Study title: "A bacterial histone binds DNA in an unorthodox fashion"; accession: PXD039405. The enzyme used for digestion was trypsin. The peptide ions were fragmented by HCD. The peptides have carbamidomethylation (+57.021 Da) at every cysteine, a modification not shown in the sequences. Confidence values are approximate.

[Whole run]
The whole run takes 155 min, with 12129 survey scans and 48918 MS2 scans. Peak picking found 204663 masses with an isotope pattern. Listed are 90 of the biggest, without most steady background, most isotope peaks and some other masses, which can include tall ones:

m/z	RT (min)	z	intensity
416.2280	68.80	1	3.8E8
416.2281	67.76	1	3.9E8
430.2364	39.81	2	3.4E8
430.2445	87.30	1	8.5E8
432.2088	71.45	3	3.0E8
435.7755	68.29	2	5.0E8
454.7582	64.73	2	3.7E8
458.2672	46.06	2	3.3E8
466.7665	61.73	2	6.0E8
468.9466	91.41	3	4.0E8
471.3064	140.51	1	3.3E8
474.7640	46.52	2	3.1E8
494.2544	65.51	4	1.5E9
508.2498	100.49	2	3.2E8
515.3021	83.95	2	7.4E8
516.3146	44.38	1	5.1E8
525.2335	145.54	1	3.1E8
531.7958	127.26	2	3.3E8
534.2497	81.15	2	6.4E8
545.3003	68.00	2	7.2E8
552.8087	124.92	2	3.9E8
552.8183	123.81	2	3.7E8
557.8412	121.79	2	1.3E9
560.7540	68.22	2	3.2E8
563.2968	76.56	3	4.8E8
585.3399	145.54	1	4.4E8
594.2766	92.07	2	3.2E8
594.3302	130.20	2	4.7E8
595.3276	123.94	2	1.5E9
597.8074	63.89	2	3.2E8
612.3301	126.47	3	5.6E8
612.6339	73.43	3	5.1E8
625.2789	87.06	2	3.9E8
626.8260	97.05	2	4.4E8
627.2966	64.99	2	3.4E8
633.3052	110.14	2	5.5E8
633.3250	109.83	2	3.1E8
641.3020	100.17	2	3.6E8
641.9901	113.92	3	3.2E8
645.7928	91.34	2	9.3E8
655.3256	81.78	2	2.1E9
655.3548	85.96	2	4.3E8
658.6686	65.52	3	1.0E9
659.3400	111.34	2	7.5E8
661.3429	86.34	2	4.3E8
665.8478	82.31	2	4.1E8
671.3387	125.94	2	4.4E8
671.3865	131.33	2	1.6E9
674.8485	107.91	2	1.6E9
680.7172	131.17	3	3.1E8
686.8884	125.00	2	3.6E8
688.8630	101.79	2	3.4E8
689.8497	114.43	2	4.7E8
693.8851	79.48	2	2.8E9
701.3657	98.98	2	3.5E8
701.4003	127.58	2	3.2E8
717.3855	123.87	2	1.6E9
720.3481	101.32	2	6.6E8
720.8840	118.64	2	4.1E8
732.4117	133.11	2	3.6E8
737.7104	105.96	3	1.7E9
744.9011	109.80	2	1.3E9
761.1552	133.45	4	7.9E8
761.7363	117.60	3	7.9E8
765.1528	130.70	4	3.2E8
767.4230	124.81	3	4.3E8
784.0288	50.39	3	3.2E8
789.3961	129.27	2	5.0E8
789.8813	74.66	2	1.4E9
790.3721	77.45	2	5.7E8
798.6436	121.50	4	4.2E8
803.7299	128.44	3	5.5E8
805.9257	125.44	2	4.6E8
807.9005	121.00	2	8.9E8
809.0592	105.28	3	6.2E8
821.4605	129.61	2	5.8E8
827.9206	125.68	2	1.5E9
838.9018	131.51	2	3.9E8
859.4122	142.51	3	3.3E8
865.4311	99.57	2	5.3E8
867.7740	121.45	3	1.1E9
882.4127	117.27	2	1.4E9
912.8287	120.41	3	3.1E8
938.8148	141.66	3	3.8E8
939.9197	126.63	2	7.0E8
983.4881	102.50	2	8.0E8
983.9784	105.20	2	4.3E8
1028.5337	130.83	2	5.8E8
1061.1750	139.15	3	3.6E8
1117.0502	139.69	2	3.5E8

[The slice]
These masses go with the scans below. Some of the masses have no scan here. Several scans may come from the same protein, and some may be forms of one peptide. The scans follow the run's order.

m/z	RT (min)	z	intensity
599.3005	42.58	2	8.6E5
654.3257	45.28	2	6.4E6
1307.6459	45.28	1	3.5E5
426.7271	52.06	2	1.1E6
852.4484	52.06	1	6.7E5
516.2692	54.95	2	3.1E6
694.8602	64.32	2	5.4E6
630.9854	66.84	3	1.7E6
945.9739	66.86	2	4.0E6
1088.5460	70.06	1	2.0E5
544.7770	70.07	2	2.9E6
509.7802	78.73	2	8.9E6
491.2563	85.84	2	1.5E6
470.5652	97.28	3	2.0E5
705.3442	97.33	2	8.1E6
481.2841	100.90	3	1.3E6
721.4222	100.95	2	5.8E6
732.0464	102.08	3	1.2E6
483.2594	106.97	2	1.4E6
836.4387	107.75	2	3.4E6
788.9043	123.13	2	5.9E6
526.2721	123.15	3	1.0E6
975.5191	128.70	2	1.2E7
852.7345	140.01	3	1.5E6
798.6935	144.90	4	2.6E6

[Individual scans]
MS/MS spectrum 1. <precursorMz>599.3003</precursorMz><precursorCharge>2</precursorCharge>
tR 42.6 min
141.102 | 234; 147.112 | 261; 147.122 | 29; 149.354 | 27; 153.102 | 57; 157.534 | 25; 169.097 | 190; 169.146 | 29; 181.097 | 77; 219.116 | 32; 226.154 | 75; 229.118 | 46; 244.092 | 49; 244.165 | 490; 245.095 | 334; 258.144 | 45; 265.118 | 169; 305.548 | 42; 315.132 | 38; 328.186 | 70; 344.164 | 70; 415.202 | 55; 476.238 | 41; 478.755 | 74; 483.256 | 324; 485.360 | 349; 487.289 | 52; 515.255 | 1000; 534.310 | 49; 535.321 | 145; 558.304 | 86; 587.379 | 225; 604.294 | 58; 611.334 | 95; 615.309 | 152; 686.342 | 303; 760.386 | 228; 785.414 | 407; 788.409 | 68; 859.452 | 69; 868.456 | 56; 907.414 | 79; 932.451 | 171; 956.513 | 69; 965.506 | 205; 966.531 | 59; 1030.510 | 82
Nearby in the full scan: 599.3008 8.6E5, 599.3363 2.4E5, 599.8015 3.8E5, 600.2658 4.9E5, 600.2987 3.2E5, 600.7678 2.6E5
Fragment matches: y1 +K = 147.11; y2 +P = 244.17; y5 +NEQ = 615.31; y6 +A = 686.34; y7 +V = 785.41; y8 +M(ox) = 932.45; y9²⁺ +P = 515.26; b2 +PA = 169.10; y2-H2O = 226.15; y4-H2O = 483.26; y8-CH4SO = 868.46; y9-CH4SO = 965.51; a2 = 141.10; int(NE) = 244.09; int(PM(ox)) = 245.10; int(ANE) = 315.13; int(PM(ox)V) = 344.16; int(APM(ox)V) = 415.20
Leading candidate: PAPM(ox)VANEQPK 99%

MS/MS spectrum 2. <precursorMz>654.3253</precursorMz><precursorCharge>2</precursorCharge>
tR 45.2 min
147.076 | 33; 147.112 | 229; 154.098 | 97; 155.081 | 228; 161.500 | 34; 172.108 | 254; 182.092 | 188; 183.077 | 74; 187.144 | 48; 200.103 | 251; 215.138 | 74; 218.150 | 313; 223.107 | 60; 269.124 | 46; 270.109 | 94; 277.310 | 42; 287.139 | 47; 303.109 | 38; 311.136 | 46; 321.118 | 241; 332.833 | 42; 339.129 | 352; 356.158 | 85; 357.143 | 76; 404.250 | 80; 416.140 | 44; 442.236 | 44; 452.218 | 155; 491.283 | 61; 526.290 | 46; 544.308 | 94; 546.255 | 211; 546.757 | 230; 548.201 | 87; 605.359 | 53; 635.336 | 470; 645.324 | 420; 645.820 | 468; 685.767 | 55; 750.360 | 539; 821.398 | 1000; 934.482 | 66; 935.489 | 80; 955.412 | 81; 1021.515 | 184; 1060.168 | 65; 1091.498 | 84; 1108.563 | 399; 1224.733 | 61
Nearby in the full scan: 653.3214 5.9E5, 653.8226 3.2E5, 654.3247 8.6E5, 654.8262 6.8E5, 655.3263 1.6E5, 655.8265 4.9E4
Fragment matches: y1 +K = 147.11; y2 +A = 218.15; y4 +SV = 404.25; y5 +S = 491.28; y7 +GS = 635.34; y8 +D = 750.36; y9 +A = 821.40; y10 +L = 934.48; y11 +S = 1021.52; y12 +S = 1108.56; b2 +QA = 200.10; b3 +S = 287.14; y12-NH3²⁺ = 546.26; b2-H2O = 182.09; b2-NH3 = 183.08; b3-H2O = 269.12; b3-NH3 = 270.11; b4-H2O = 356.16; b4-NH3 = 357.14; a2 = 172.11; prec-H2O²⁺ = 645.32; prec-NH3²⁺ = 645.82; y12-NH3²⁺ M+1 = 546.76
Leading candidate: QASSLADGSSSVAK 99%

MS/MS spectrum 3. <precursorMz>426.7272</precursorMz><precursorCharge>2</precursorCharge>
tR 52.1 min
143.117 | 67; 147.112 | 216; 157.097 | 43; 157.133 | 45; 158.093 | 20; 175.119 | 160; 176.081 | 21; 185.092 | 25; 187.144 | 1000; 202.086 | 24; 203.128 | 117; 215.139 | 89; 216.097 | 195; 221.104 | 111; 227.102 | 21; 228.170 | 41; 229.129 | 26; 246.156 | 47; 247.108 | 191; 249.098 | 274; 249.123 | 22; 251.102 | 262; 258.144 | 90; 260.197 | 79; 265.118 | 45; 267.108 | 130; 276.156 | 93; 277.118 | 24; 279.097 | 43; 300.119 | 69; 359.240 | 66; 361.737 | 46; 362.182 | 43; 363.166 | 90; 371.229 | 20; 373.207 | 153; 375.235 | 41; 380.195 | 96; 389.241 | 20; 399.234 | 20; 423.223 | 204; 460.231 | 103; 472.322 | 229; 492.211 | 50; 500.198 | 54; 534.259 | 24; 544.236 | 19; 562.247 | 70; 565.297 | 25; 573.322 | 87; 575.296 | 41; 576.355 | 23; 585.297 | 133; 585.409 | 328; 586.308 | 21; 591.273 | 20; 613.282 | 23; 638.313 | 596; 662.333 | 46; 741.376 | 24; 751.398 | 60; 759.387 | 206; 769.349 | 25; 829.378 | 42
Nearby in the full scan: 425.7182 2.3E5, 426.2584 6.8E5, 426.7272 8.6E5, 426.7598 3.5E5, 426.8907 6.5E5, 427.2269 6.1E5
Fragment matches: y1 +K = 147.11; y2 +E = 276.16; y3 +F = 423.22; y5 +SQ = 638.31; y6 +L = 751.40; b2 +TL = 215.14; y2-H2O = 258.14; y4-NH3 = 534.26; a2 = 187.14; int(SQF) = 363.17; int(SQFE) = 492.21
Leading candidate: TLSQFEK 95%
Likely interfering peptide: EHILLAR (2+, m/z 426.26): y1 = 175.12; y2 = 246.16; b2 = 267.11; y3 = 359.24; b3 = 380.20; y4 = 472.32; y5 = 585.41

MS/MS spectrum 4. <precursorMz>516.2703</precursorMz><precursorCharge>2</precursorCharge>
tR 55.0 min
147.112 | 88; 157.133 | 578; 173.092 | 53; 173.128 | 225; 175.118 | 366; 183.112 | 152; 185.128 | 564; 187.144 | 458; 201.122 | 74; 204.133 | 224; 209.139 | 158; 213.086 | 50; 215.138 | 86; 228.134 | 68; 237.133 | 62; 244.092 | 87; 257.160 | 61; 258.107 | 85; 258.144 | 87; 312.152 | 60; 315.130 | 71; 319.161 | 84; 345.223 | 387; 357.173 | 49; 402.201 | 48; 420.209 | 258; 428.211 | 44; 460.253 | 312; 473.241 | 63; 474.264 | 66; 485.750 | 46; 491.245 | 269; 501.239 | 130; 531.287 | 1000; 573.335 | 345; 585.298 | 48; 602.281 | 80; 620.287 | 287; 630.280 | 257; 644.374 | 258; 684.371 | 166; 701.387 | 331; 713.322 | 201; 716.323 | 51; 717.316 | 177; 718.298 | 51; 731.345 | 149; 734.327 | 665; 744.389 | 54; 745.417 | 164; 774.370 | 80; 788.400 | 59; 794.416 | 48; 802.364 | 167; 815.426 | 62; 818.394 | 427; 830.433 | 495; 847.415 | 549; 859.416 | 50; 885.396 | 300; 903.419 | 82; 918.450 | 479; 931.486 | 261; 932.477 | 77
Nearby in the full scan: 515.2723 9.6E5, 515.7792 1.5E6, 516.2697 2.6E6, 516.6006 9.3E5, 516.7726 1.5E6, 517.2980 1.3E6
Fragment matches: y1 +K = 147.11; y2 +G = 204.13; y3 +D = 319.16; y4 +T = 420.21; y5 +A = 491.25; y6 +E = 620.29; y7 +N = 734.33; y8 +L = 847.42; y9 +A = 918.45; b2 +IA = 185.13; y4-H2O = 402.20; y5-H2O = 473.24; y6-H2O = 602.28; y7-H2O = 716.32; a2 = 157.13; int(NEA) = 315.13; int(LNE) = 357.17; int(ALNE) = 428.21
Leading candidate: IALNEATDGK 99%

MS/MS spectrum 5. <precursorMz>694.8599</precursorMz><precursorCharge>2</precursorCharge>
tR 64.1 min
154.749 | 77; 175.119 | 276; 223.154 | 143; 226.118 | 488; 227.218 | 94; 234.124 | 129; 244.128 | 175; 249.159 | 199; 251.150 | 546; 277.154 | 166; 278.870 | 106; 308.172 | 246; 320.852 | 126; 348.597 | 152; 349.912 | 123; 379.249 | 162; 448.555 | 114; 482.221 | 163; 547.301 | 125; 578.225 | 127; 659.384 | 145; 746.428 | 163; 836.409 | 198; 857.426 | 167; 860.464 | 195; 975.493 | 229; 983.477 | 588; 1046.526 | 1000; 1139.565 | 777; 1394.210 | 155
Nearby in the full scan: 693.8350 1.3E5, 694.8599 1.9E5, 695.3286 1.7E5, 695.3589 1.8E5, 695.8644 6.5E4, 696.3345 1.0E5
Fragment matches: y1 +R = 175.12; y6 = 659.38; y7 +S = 746.43; y8 +N = 860.46; y9 +D = 975.49; y10 +A = 1046.53; b3 +GSV = 244.13; b3-H2O = 226.12
Leading candidate: GSVVADNSGQVLSR 99%

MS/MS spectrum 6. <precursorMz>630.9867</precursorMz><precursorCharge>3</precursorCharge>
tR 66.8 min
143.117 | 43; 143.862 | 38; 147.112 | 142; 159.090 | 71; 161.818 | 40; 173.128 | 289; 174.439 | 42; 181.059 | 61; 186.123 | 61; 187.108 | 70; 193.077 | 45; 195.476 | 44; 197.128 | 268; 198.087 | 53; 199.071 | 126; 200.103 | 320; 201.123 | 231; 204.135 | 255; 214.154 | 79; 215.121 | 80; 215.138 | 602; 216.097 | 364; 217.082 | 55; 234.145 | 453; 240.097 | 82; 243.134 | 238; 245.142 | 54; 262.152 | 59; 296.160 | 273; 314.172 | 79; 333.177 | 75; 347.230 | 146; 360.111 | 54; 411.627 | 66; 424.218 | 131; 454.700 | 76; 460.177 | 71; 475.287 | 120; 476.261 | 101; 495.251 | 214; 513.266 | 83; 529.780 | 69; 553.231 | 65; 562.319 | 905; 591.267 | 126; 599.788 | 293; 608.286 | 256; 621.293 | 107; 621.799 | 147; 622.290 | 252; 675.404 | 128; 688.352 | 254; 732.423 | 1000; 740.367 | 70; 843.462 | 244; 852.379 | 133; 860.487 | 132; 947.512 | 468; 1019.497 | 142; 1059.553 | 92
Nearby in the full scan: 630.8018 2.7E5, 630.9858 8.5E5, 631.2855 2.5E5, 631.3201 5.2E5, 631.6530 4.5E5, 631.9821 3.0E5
Fragment matches: y1 +K = 147.11; y2 +S = 234.15; y3 +I = 347.23; y4 +Q = 475.29; y5 +S = 562.32; y6 +I = 675.40; y7 +G = 732.42; y8 +Q = 860.49; y9 +S = 947.51; b2 +EI = 243.13; b3 +A = 314.17; b5 +QA = 513.27; y8-NH3 = 843.46; y10-NH3²⁺ = 529.78; b3-H2O = 296.16; b4-H2O = 424.22; b5-H2O = 495.25; a2 = 215.14; int(IS-CO) = 173.13; int(QS-H2O) = 198.09; int(SE-H2O) = 199.07; int(AQ) = 200.10; int(IS) = 201.12; int(QS) = 216.10; int(SE) = 217.08
Leading candidate: EIAQASSEQSQGISQISK 99%

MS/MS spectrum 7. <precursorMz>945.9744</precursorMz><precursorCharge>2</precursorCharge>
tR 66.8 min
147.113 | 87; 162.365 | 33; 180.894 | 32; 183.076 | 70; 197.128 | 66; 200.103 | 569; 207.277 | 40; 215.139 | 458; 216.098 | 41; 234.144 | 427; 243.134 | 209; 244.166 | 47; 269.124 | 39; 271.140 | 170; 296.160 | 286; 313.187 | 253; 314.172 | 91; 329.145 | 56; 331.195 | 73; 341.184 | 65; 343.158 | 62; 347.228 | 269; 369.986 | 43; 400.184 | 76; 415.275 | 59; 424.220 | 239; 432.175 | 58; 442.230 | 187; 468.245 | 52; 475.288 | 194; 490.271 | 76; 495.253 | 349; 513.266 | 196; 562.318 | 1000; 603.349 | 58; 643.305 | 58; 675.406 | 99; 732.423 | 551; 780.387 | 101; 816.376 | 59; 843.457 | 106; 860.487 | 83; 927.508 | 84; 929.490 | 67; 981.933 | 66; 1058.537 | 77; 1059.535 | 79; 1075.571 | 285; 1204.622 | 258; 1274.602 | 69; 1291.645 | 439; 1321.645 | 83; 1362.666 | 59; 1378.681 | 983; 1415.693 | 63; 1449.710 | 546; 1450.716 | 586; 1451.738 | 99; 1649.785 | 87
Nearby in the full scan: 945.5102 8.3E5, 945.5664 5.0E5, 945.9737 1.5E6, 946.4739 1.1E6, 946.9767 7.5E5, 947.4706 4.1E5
Same neutral mass as scan 6, at another charge and at about the same time. The peaks in common include that scan's y1, y2, y3, y4, y5, y6, y7 and y8.
Fragment matches: y1 +K = 147.11; y2 +S = 234.14; y3 +I = 347.23; y4 +Q = 475.29; y5 +S = 562.32; y6 +I = 675.41; y7 +G = 732.42; y8 +Q = 860.49; y10 +QS = 1075.57; y11 +E = 1204.62; y12 +S = 1291.65; y13 +S = 1378.68; y14 +A = 1449.71; b2 +EI = 243.13; b3 +A = 314.17; b4 +Q = 442.23; b5 +A = 513.27; b8 +SSE = 816.38; y8-NH3 = 843.46; y9-H2O = 929.49; y10-NH3 = 1058.54; y12-NH3 = 1274.60; y15-H2O²⁺ = 780.39; b3-H2O = 296.16; b4-H2O = 424.22; b5-H2O = 495.25; a2 = 215.14; int(AQ) = 200.10; int(QS) = 216.10; int(AQA) = 271.14; int(IAQ) = 313.19; int(SSEQ) = 432.18; y10-NH3 M+1 = 1059.54; y14 M+1 = 1450.72
Leading candidate: EIAQASSEQSQGISQISK 99%

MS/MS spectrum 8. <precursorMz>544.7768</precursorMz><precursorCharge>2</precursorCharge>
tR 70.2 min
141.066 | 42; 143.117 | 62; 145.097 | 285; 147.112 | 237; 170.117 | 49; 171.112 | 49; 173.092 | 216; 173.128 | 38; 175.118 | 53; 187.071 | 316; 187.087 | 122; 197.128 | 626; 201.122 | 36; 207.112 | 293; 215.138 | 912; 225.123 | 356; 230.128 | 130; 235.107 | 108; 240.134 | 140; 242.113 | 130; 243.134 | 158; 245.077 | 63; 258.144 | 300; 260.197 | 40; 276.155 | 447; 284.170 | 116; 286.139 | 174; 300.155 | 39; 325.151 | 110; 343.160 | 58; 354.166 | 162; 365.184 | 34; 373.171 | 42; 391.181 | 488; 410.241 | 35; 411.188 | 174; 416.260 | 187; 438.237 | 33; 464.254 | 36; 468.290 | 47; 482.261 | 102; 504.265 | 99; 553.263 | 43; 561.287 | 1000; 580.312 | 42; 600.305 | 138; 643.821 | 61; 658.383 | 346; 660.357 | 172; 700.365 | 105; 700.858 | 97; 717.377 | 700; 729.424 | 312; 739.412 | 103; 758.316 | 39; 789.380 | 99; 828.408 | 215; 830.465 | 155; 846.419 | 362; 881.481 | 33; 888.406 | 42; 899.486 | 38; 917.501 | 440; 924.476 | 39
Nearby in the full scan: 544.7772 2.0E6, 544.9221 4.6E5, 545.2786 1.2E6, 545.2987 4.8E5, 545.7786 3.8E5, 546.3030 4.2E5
Fragment matches: y1 +K = 147.11; y2 +E = 276.16; y3 +D = 391.18; y4 +I = 504.27; y5 +G = 561.29; y6 +V = 660.36; y7 +G = 717.38; y8 +E = 846.42; b2 +EL = 243.13; y2-H2O = 258.14; y3-H2O = 373.17; y8-H2O = 828.41; b2-H2O = 225.12; b3-H2O = 354.17; b4-H2O = 411.19; a2 = 215.14; int(GI-CO) = 143.12; int(GI) = 171.11; int(EG) = 187.07; int(DE) = 245.08; int(EGV) = 286.14; int(LEG) = 300.16; int(EGVG) = 343.16
Leading candidate: ELEGVGIDEK 99%
Likely interfering peptide: TASTALEGIAR (2+, m/z 545.30): b2 = 173.09; y1 = 175.12; y4 = 416.26; y6 = 658.38; y7 = 729.42; y9 = 917.50

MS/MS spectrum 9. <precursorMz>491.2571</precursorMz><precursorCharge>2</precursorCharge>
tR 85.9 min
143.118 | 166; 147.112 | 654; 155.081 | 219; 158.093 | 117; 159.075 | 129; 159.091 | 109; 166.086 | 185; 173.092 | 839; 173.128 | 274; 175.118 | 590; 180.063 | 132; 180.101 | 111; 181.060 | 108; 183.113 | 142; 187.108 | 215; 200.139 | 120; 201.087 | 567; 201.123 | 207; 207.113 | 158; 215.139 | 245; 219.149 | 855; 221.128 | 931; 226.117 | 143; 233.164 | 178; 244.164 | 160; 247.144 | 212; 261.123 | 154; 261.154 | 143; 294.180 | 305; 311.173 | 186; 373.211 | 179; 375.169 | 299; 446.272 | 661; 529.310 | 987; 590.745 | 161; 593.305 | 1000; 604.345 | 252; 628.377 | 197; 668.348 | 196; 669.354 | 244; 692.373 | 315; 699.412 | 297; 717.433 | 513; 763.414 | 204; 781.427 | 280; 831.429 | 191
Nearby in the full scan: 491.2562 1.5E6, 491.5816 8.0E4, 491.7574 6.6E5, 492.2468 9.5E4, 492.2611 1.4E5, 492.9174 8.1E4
Fragment matches: y1 +K = 147.11; y2 +F = 294.18; y4²⁺ +NI = 261.15; y5 +M(ox) = 668.35; y6 +I = 781.43; b2 +AE = 201.09; y5-CH4SO = 604.35; a2 = 173.09; int(IM(ox)N) = 375.17
Leading candidate: AEIM(ox)NIFK 99%

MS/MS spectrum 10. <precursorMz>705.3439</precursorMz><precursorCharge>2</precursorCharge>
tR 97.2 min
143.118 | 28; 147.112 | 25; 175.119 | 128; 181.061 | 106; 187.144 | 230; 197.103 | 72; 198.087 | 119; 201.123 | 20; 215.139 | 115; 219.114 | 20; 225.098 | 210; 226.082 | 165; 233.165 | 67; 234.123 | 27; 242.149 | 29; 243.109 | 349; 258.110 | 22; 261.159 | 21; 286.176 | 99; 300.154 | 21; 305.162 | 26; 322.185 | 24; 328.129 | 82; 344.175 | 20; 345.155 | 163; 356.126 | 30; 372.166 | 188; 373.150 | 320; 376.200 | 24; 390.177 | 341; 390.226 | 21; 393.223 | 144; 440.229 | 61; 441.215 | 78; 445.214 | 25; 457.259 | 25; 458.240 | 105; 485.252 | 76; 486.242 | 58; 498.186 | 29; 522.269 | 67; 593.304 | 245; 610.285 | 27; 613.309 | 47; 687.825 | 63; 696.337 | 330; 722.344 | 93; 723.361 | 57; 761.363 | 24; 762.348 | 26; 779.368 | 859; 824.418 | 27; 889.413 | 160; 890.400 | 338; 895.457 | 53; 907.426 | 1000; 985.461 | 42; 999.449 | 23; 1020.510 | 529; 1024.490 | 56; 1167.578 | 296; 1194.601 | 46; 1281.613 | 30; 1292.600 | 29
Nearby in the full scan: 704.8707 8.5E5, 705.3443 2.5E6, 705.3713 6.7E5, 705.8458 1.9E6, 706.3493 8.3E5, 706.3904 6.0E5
Fragment matches: y1 +R = 175.12; y2 +F = 322.19; y3 +A = 393.22; y4 +E = 522.27; y5 +A = 593.30; y6 +E = 722.34; y7 +G = 779.37; y8 +Q = 907.43; y9 +I = 1020.51; y10 +F = 1167.58; y11 +N = 1281.61; b2 +QN = 243.11; b3 +F = 390.18; y2-NH3 = 305.16; y3-NH3 = 376.20; y7-H2O = 761.36; y7-NH3 = 762.35; y8-H2O = 889.41; y8-NH3 = 890.40; y8-H2O²⁺ = 445.21; b2-H2O = 225.10; b2-NH3 = 226.08; b3-H2O = 372.17; b3-NH3 = 373.15; b4-H2O = 485.25; b5-H2O = 613.31; b9-H2O = 999.45; prec-H2O²⁺ = 696.34; int(AF) = 219.11; int(FI-CO) = 233.17; int(IQ) = 242.15; int(GEA) = 258.11; int(FI) = 261.16
Leading candidate: QNFIQGEAEAFR 99%
Likely interfering peptide: TIAVEATLADYNK (2+, m/z 704.87): y1 = 147.11; b2 = 215.14; b3 = 286.18; y5 = 610.29; y7 = 824.42; y8 = 895.46; y9 = 1024.49; y11 = 1194.60

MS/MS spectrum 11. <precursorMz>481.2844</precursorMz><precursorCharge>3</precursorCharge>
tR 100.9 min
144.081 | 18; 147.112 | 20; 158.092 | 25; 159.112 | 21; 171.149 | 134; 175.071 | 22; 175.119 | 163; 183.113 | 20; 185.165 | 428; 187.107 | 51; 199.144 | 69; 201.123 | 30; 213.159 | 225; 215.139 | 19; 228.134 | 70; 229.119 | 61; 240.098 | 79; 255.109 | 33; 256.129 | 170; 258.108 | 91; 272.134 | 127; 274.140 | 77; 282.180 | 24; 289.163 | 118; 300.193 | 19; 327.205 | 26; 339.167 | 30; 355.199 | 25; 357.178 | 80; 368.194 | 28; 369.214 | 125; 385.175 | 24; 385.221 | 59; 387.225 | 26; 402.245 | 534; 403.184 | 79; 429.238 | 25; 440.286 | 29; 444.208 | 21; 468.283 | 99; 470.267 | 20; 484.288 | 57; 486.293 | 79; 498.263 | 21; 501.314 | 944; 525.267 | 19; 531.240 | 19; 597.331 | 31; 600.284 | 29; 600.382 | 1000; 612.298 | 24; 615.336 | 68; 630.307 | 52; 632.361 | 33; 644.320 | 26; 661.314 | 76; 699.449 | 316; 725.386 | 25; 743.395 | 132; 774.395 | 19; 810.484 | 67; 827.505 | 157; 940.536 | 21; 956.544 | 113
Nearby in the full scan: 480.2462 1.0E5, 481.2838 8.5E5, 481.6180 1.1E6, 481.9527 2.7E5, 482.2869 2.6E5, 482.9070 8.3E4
Fragment matches: y1 +R = 175.12; y2 +N = 289.16; y3 +L = 402.25; y4 +V = 501.31; y5 +V = 600.38; y6 +V = 699.45; y7 +Q = 827.51; y8 +E = 956.54; b2 +IV = 213.16; b3 +S = 300.19; b4 +S = 387.23; b5 +V = 486.29; b6 +E = 615.34; b7 +Q = 743.40; y1-NH3 = 158.09; y2-NH3 = 272.13; y3-NH3 = 385.22; y4-NH3 = 484.29; y7-NH3 = 810.48; y8-NH3²⁺ = 470.27; b3-H2O = 282.18; b4-H2O = 369.21; b5-H2O = 468.28; b6-H2O = 597.33; b7-H2O = 725.39; a2 = 185.17; int(VS-CO) = 159.11; int(VV-CO) = 171.15; int(SS) = 175.07; int(VS) = 187.11; int(VV) = 199.14; int(VE-CO) = 201.12; int(QV) = 228.13; int(VE) = 229.12; int(EQ-H2O) = 240.10; int(VSS-H2O) = 256.13; int(EQ) = 258.11; int(VSS) = 274.14; int(QVV) = 327.21; int(VEQ-H2O) = 339.17; int(VEQ) = 357.18; int(SSVE) = 403.18; int(SVEQ) = 444.21
Leading candidate: IVSSVEQVVVLNR 99%

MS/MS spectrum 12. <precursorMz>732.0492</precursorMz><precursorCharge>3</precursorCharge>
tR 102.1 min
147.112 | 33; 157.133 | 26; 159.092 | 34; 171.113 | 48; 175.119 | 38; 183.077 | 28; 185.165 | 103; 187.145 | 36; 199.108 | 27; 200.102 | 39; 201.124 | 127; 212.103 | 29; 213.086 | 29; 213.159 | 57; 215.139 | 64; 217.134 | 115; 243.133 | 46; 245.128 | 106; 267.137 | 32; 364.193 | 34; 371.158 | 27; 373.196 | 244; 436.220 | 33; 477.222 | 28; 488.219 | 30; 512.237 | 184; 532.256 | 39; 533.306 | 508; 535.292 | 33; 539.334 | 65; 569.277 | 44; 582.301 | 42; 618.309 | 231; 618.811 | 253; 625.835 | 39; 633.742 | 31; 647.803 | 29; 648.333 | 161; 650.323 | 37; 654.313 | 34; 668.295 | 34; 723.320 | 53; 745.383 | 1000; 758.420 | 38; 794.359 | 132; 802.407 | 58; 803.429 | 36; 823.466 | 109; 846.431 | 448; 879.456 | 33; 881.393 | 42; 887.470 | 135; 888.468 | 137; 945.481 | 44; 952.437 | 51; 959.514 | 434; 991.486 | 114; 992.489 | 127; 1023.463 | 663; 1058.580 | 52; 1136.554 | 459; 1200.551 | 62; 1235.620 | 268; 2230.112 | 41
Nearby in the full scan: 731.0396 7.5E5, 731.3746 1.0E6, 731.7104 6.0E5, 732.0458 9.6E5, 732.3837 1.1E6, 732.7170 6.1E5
Fragment matches: y1 +R = 175.12; y5 = 533.31; y6 +D = 648.33; y7 +P = 745.38; y7²⁺ = 373.20; y8 +T = 846.43; y9 +I = 959.51; y10 +V = 1058.58; b2 +AQ = 200.10; b6 = 723.32; b7 +A = 794.36; b8 +S = 881.39; b9 +A = 952.44; b10 +A = 1023.46; b10²⁺ = 512.24; b11 +I = 1136.55; b12 +V = 1235.62; b12²⁺ = 618.31; y2-NH3 = 245.13; y7-H2O²⁺ = 364.19; b2-NH3 = 183.08; int(TP-CO) = 171.11; int(IV-CO) = 185.17; int(IT-CO) = 187.15; int(TP) = 199.11; int(IS) = 201.12; int(PD) = 213.09; int(IV) = 213.16; int(IT) = 215.14; int(TPDG) = 371.16; imm. W = 159.09; b12²⁺ M+1 = 618.81
Leading candidate: AQEWAHASAAIVITPDGTISR 99%

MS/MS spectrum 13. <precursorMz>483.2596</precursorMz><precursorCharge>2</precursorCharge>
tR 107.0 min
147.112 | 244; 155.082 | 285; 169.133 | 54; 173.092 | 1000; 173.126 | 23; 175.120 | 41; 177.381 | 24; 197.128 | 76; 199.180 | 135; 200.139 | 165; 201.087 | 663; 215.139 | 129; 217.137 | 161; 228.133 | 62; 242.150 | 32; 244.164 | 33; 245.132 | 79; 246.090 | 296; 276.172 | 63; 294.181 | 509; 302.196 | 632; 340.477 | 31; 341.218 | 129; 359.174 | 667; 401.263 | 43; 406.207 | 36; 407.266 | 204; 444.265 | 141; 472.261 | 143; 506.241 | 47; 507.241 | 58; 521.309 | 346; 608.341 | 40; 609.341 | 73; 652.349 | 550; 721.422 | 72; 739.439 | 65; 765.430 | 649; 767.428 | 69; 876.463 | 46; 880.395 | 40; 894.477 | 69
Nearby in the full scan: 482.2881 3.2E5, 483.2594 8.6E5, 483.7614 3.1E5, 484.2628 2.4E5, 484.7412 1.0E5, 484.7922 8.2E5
Compared with scan 9, the neutral mass is about 16.00 Da lighter. Recurring here: that scan's b2, y1 and y2. Shifted by that mass: scan 9's y5 to 652.35, y6 to 765.43.
Fragment matches: y1 +K = 147.11; y2 +F = 294.18; y3 +I = 407.27; y4 +N = 521.31; y5 +M = 652.35; y6 +I = 765.43; y7 +E = 894.48; b2 +AE = 201.09; y2-H2O = 276.17; y7-H2O = 876.46; a2 = 173.09; int(NI-CO) = 200.14; int(IM-CO) = 217.14; int(NI) = 228.13; int(IM) = 245.13; int(MN) = 246.09; int(IMN) = 359.17; int(IMNI) = 472.26; int(MNIF) = 506.24
Leading candidate: AEIMNIFK 99%

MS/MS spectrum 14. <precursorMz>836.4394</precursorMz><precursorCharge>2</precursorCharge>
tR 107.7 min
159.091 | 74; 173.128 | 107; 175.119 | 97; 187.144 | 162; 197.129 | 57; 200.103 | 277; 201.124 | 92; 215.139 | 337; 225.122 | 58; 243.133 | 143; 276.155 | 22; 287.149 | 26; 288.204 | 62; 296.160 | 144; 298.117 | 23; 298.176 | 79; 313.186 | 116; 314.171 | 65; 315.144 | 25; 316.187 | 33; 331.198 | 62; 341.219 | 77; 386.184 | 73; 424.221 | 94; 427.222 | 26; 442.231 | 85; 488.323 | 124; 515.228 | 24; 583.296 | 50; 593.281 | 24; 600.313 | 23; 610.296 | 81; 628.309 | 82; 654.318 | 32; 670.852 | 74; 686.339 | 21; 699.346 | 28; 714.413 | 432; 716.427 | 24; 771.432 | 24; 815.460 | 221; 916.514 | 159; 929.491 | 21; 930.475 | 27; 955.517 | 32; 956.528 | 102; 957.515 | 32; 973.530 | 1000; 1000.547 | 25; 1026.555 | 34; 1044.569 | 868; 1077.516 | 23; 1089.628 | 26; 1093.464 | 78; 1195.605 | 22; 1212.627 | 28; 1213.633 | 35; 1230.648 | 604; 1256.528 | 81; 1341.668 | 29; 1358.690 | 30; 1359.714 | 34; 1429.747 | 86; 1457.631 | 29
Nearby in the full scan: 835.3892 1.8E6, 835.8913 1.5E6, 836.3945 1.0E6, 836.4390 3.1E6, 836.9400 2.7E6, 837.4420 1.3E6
Fragment matches: y1 +R = 175.12; y2 +I = 288.20; y4 +TV = 488.32; y6 +PE = 714.41; y7 +T = 815.46; y8 +T = 916.51; y9 +G = 973.53; y10 +A = 1044.57; y11 +W = 1230.65; y12 +Q = 1358.69; y13 +A = 1429.75; b2 +EI = 243.13; b3 +A = 314.17; b4 +Q = 442.23; b5 +W = 628.31; b6 +A = 699.35; y9-H2O = 955.52; y10-H2O = 1026.56; y11-H2O = 1212.63; y11-NH3 = 1213.63; y12-NH3 = 1341.67; y12-H2O²⁺ = 670.85; b2-H2O = 225.12; b3-H2O = 296.16; b4-H2O = 424.22; b5-H2O = 610.30; a2 = 215.14; a5 = 600.31; int(TV-CO) = 173.13; int(AQ) = 200.10; int(TV) = 201.12; int(QW-CO) = 287.15; int(IAQ) = 313.19; int(QW) = 315.14; int(AQW) = 386.18; int(PETV) = 427.22; imm. W = 159.09
Leading candidate: EIAQWAGTTPETVIR 99%

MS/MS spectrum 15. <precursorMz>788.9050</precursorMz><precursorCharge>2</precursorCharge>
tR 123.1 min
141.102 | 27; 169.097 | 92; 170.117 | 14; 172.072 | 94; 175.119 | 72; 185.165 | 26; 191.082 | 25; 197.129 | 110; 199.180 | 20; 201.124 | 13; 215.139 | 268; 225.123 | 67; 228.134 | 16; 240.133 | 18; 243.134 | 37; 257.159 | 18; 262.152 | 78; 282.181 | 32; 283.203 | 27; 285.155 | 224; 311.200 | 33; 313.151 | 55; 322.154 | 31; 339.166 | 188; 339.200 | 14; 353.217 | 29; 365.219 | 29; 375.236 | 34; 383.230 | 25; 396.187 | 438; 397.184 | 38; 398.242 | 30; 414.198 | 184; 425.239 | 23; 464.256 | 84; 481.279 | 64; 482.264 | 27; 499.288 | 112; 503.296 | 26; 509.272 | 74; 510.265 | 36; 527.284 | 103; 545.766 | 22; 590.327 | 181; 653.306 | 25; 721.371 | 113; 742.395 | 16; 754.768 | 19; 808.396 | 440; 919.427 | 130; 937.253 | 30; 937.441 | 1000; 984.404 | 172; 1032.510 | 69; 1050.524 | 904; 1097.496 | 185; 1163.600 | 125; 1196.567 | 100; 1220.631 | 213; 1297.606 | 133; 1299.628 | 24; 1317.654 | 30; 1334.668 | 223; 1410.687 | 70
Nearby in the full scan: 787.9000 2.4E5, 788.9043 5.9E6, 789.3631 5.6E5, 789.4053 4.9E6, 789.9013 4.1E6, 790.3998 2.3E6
Fragment matches: y1 +R = 175.12; y2 +S = 262.15; y3 +I = 375.24; y4 +Q = 503.30; y5 +S = 590.33; y6 +M = 721.37; y7 +S = 808.40; y8 +E = 937.44; y9 +I = 1050.52; y10 +L = 1163.60; y11 +G = 1220.63; y12 +N = 1334.67; b2 +EI = 243.13; b4 +NG = 414.20; b5 +L = 527.28; y8-H2O = 919.43; y9-H2O = 1032.51; y12-NH3 = 1317.65; b2-H2O = 225.12; b3-H2O = 339.17; b4-H2O = 396.19; b5-H2O = 509.27; a2 = 215.14; a5 = 499.29; int(NG) = 172.07; int(IS) = 201.12; int(IN) = 228.13; int(ING) = 285.16; int(INGL) = 398.24
Leading candidate: EINGLIESMSQISR 99%

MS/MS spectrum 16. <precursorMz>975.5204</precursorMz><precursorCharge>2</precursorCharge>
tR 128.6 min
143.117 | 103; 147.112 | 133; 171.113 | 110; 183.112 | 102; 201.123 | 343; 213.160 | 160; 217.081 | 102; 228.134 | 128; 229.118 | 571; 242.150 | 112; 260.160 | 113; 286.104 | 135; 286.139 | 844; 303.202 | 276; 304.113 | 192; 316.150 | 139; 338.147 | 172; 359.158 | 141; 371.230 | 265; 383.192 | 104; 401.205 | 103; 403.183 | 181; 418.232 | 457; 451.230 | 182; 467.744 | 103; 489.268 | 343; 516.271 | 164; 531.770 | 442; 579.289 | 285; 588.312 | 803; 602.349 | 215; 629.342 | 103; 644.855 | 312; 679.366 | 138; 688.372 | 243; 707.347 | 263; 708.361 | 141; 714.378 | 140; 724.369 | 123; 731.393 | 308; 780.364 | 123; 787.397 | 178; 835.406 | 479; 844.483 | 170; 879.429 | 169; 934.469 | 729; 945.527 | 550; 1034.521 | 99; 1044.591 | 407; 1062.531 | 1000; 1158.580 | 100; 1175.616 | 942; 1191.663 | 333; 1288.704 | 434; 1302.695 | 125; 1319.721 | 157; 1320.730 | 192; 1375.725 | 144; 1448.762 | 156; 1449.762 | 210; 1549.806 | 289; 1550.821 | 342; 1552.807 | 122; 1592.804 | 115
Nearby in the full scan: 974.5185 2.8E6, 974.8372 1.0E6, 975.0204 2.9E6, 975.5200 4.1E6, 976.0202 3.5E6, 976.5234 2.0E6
Fragment matches: y3 +LGA = 260.16; b3 +AHE = 338.15; b4 +L = 451.23; b5 +Q = 579.29; b6 +Q = 707.35; b7 +Q = 835.41; b8 +V = 934.47; b9 +Q = 1062.53; b9²⁺ = 531.77; b10 +I = 1175.62; b10²⁺ = 588.31; b11 +L = 1288.70; b11²⁺ = 644.86; b12 +S = 1375.73; b12²⁺ = 688.37; y3-H2O = 242.15; b10-NH3 = 1158.58; b12-H2O²⁺ = 679.37; b14-H2O²⁺ = 787.40; int(LG-CO) = 143.12; int(LG) = 171.11; int(LS-H2O) = 183.11; int(LS) = 201.12; int(VL) = 213.16; int(SE) = 217.08; int(QV) = 228.13; int(EV) = 229.12; int(SSE-H2O) = 286.10; int(SSE) = 304.11; int(SEV) = 316.15; int(SSEV) = 403.18
Leading candidate: AHELQQQVQILSSEVLGA 99%

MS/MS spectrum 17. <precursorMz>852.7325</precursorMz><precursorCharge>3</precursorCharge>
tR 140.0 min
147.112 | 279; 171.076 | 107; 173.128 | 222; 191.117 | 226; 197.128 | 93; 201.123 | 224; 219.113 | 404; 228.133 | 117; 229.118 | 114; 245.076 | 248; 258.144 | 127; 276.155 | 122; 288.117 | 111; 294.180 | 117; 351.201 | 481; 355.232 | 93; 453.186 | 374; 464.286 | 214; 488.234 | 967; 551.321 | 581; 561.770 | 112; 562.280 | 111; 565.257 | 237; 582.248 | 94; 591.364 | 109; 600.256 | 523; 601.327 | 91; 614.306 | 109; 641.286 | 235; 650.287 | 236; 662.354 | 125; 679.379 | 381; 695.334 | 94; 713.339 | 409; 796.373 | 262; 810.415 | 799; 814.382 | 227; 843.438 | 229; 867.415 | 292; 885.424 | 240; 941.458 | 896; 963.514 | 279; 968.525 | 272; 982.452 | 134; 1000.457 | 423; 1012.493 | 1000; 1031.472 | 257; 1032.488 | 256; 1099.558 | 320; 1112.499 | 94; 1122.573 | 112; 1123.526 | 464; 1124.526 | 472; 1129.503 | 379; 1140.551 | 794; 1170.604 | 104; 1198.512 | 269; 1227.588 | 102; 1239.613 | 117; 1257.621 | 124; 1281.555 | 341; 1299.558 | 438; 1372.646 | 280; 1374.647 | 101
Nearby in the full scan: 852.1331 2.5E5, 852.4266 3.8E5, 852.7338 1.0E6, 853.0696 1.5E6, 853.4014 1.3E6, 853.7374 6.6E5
Fragment matches: y1 +K = 147.11; y2 +F = 294.18; y3 +G = 351.20; y4 +L = 464.29; y5 +S = 551.32; y6 +Q = 679.38; y7 +M = 810.42; y8 +M = 941.46; y9 +A = 1012.49; y10 +Q = 1140.55; y11 +V = 1239.61; b3 +EWH = 453.19; b4 +F = 600.26; b5 +I = 713.34; b6 +T = 814.38; b7 +A = 885.42; b8 +D = 1000.46; b9 +E = 1129.50; b9²⁺ = 565.26; y6-NH3 = 662.35; y10-NH3 = 1123.53; y10-H2O²⁺ = 561.77; b4-H2O = 582.25; b5-H2O = 695.33; b6-H2O = 796.37; b7-H2O = 867.42; b8-H2O = 982.45; b10-H2O = 1198.51; b11-H2O = 1299.56; b11-H2O²⁺ = 650.29; int(TV-CO) = 173.13; int(TV) = 201.12; int(VQ) = 228.13; int(DE) = 245.08; int(SLG) = 258.14; int(TAD) = 288.12; y10-NH3 M+1 = 1124.53
Leading candidate: EWHFITADESTVQAMMQSLGFK 99%

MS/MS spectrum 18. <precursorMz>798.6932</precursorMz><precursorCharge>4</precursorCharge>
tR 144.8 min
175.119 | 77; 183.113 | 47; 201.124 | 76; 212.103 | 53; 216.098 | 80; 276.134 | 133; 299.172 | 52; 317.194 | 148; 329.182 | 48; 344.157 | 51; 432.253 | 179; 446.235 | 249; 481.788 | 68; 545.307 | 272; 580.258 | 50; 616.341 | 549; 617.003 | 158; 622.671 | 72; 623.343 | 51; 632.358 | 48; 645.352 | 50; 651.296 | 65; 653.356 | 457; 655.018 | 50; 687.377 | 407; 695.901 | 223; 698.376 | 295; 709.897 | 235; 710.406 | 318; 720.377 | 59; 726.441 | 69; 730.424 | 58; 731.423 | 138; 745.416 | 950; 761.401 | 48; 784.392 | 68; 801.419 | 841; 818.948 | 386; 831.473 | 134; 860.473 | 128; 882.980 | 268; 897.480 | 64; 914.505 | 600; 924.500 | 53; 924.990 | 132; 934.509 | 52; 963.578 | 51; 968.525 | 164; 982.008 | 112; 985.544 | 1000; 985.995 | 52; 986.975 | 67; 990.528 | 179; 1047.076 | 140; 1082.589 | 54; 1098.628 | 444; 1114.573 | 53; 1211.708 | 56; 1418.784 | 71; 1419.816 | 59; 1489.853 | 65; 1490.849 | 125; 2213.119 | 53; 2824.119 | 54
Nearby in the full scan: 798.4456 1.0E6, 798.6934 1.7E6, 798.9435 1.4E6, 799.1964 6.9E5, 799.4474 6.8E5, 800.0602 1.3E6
Fragment matches: y1 +R = 175.12; y3 +AA = 317.19; y4 +E = 446.24; y5 +V = 545.31; y6 +A = 616.34; y7 +A = 687.38; y8 +N = 801.42; y9 +L = 914.51; y10 +A = 985.54; y11 +L = 1098.63; y12 +L = 1211.71; b6 = 726.44; b7²⁺ +H = 432.25; b8²⁺ +V = 481.79; b11²⁺ +IDD = 653.36; b12 +I = 1418.78; b12²⁺ = 709.90; b13²⁺ +A = 745.42; b14²⁺ +F = 818.95; b15²⁺ +Q = 882.98; b16³⁺ +T = 622.67; b17²⁺ +N = 990.53; b18²⁺ +L = 1047.08; b18³⁺ = 698.38; y8-NH3 = 784.39; y9-NH3 = 897.48; y10-NH3 = 968.53; b16-H2O²⁺ = 924.50; b16-NH3²⁺ = 924.99; b17-NH3²⁺ = 982.01; int(TN) = 216.10; int(FQ) = 276.13; int(ALN) = 299.17; int(TNL) = 329.18; int(QTN) = 344.16
Leading candidate: KIEEIIHVIDDIAFQTNLLALNAAVEAAR at M+1 99%

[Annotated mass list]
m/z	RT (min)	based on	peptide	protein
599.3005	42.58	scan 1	PAPM(ox)VANEQPK	SCO1/SenC family protein (Q6MR16)
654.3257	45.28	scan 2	QASSLADGSSSVAK	mcp
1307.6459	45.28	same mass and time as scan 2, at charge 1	QASSLADGSSSVAK	mcp
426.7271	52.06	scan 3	TLSQFEK	Transcriptional regulatory protein (Q6MK24)
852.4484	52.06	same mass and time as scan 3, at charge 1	TLSQFEK	Transcriptional regulatory protein (Q6MK24)
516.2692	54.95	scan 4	IALNEATDGK	SCO1/SenC family protein (Q6MR16)
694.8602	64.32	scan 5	GSVVADNSGQVLSR	mcp
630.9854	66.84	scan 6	EIAQASSEQSQGISQISK	mcp
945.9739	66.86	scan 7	EIAQASSEQSQGISQISK	mcp
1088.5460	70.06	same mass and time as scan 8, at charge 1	ELEGVGIDEK	SCO1/SenC family protein (Q6MR16)
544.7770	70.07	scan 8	ELEGVGIDEK	SCO1/SenC family protein (Q6MR16)
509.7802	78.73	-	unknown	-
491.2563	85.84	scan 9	AEIM(ox)NIFK	Transcriptional regulatory protein (Q6MK24)
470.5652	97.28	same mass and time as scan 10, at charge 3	QNFIQGEAEAFR	mcp
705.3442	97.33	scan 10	QNFIQGEAEAFR	mcp
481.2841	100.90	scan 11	IVSSVEQVVVLNR	mcp
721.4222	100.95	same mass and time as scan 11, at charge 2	IVSSVEQVVVLNR	mcp
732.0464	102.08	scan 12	AQEWAHASAAIVITPDGTISR	SCO1/SenC family protein (Q6MR16)
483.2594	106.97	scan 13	AEIMNIFK	Transcriptional regulatory protein (Q6MK24)
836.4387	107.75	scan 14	EIAQWAGTTPETVIR	Transcriptional regulatory protein (Q6MK24)
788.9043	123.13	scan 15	EINGLIESMSQISR	mcp
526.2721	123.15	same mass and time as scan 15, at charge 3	EINGLIESMSQISR	mcp
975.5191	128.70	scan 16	AHELQQQVQILSSEVLGA	mcp
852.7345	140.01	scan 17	EWHFITADESTVQAMMQSLGFK	SCO1/SenC family protein (Q6MR16)
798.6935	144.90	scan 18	KIEEIIHVIDDIAFQTNLLALNAAVEAAR at M+1	mcp

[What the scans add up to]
- Scans 1, 4, 8, 12 and 17: 5 peptides of SCO1/SenC family protein (Bd0285, Q6MR16). These scans cover residues 36-56, 159-180, 187-207 and 221-230 of its 292 residues.
- Scans 2, 5, 6, 7, 10, 11, 15, 16 and 18: 8 peptides of Chemotaxis protein (mcp, Q6MIA9). These scans cover residues 110-121, 290-303, 308-321, 325-353, 396-440 and 470-487 of its 487 residues.
- Scans 3, 9, 13 and 14: 3 peptides of Transcriptional regulatory protein (Bd2590, Q6MK24). These scans cover residues 122-129 and 185-206 of its 233 residues.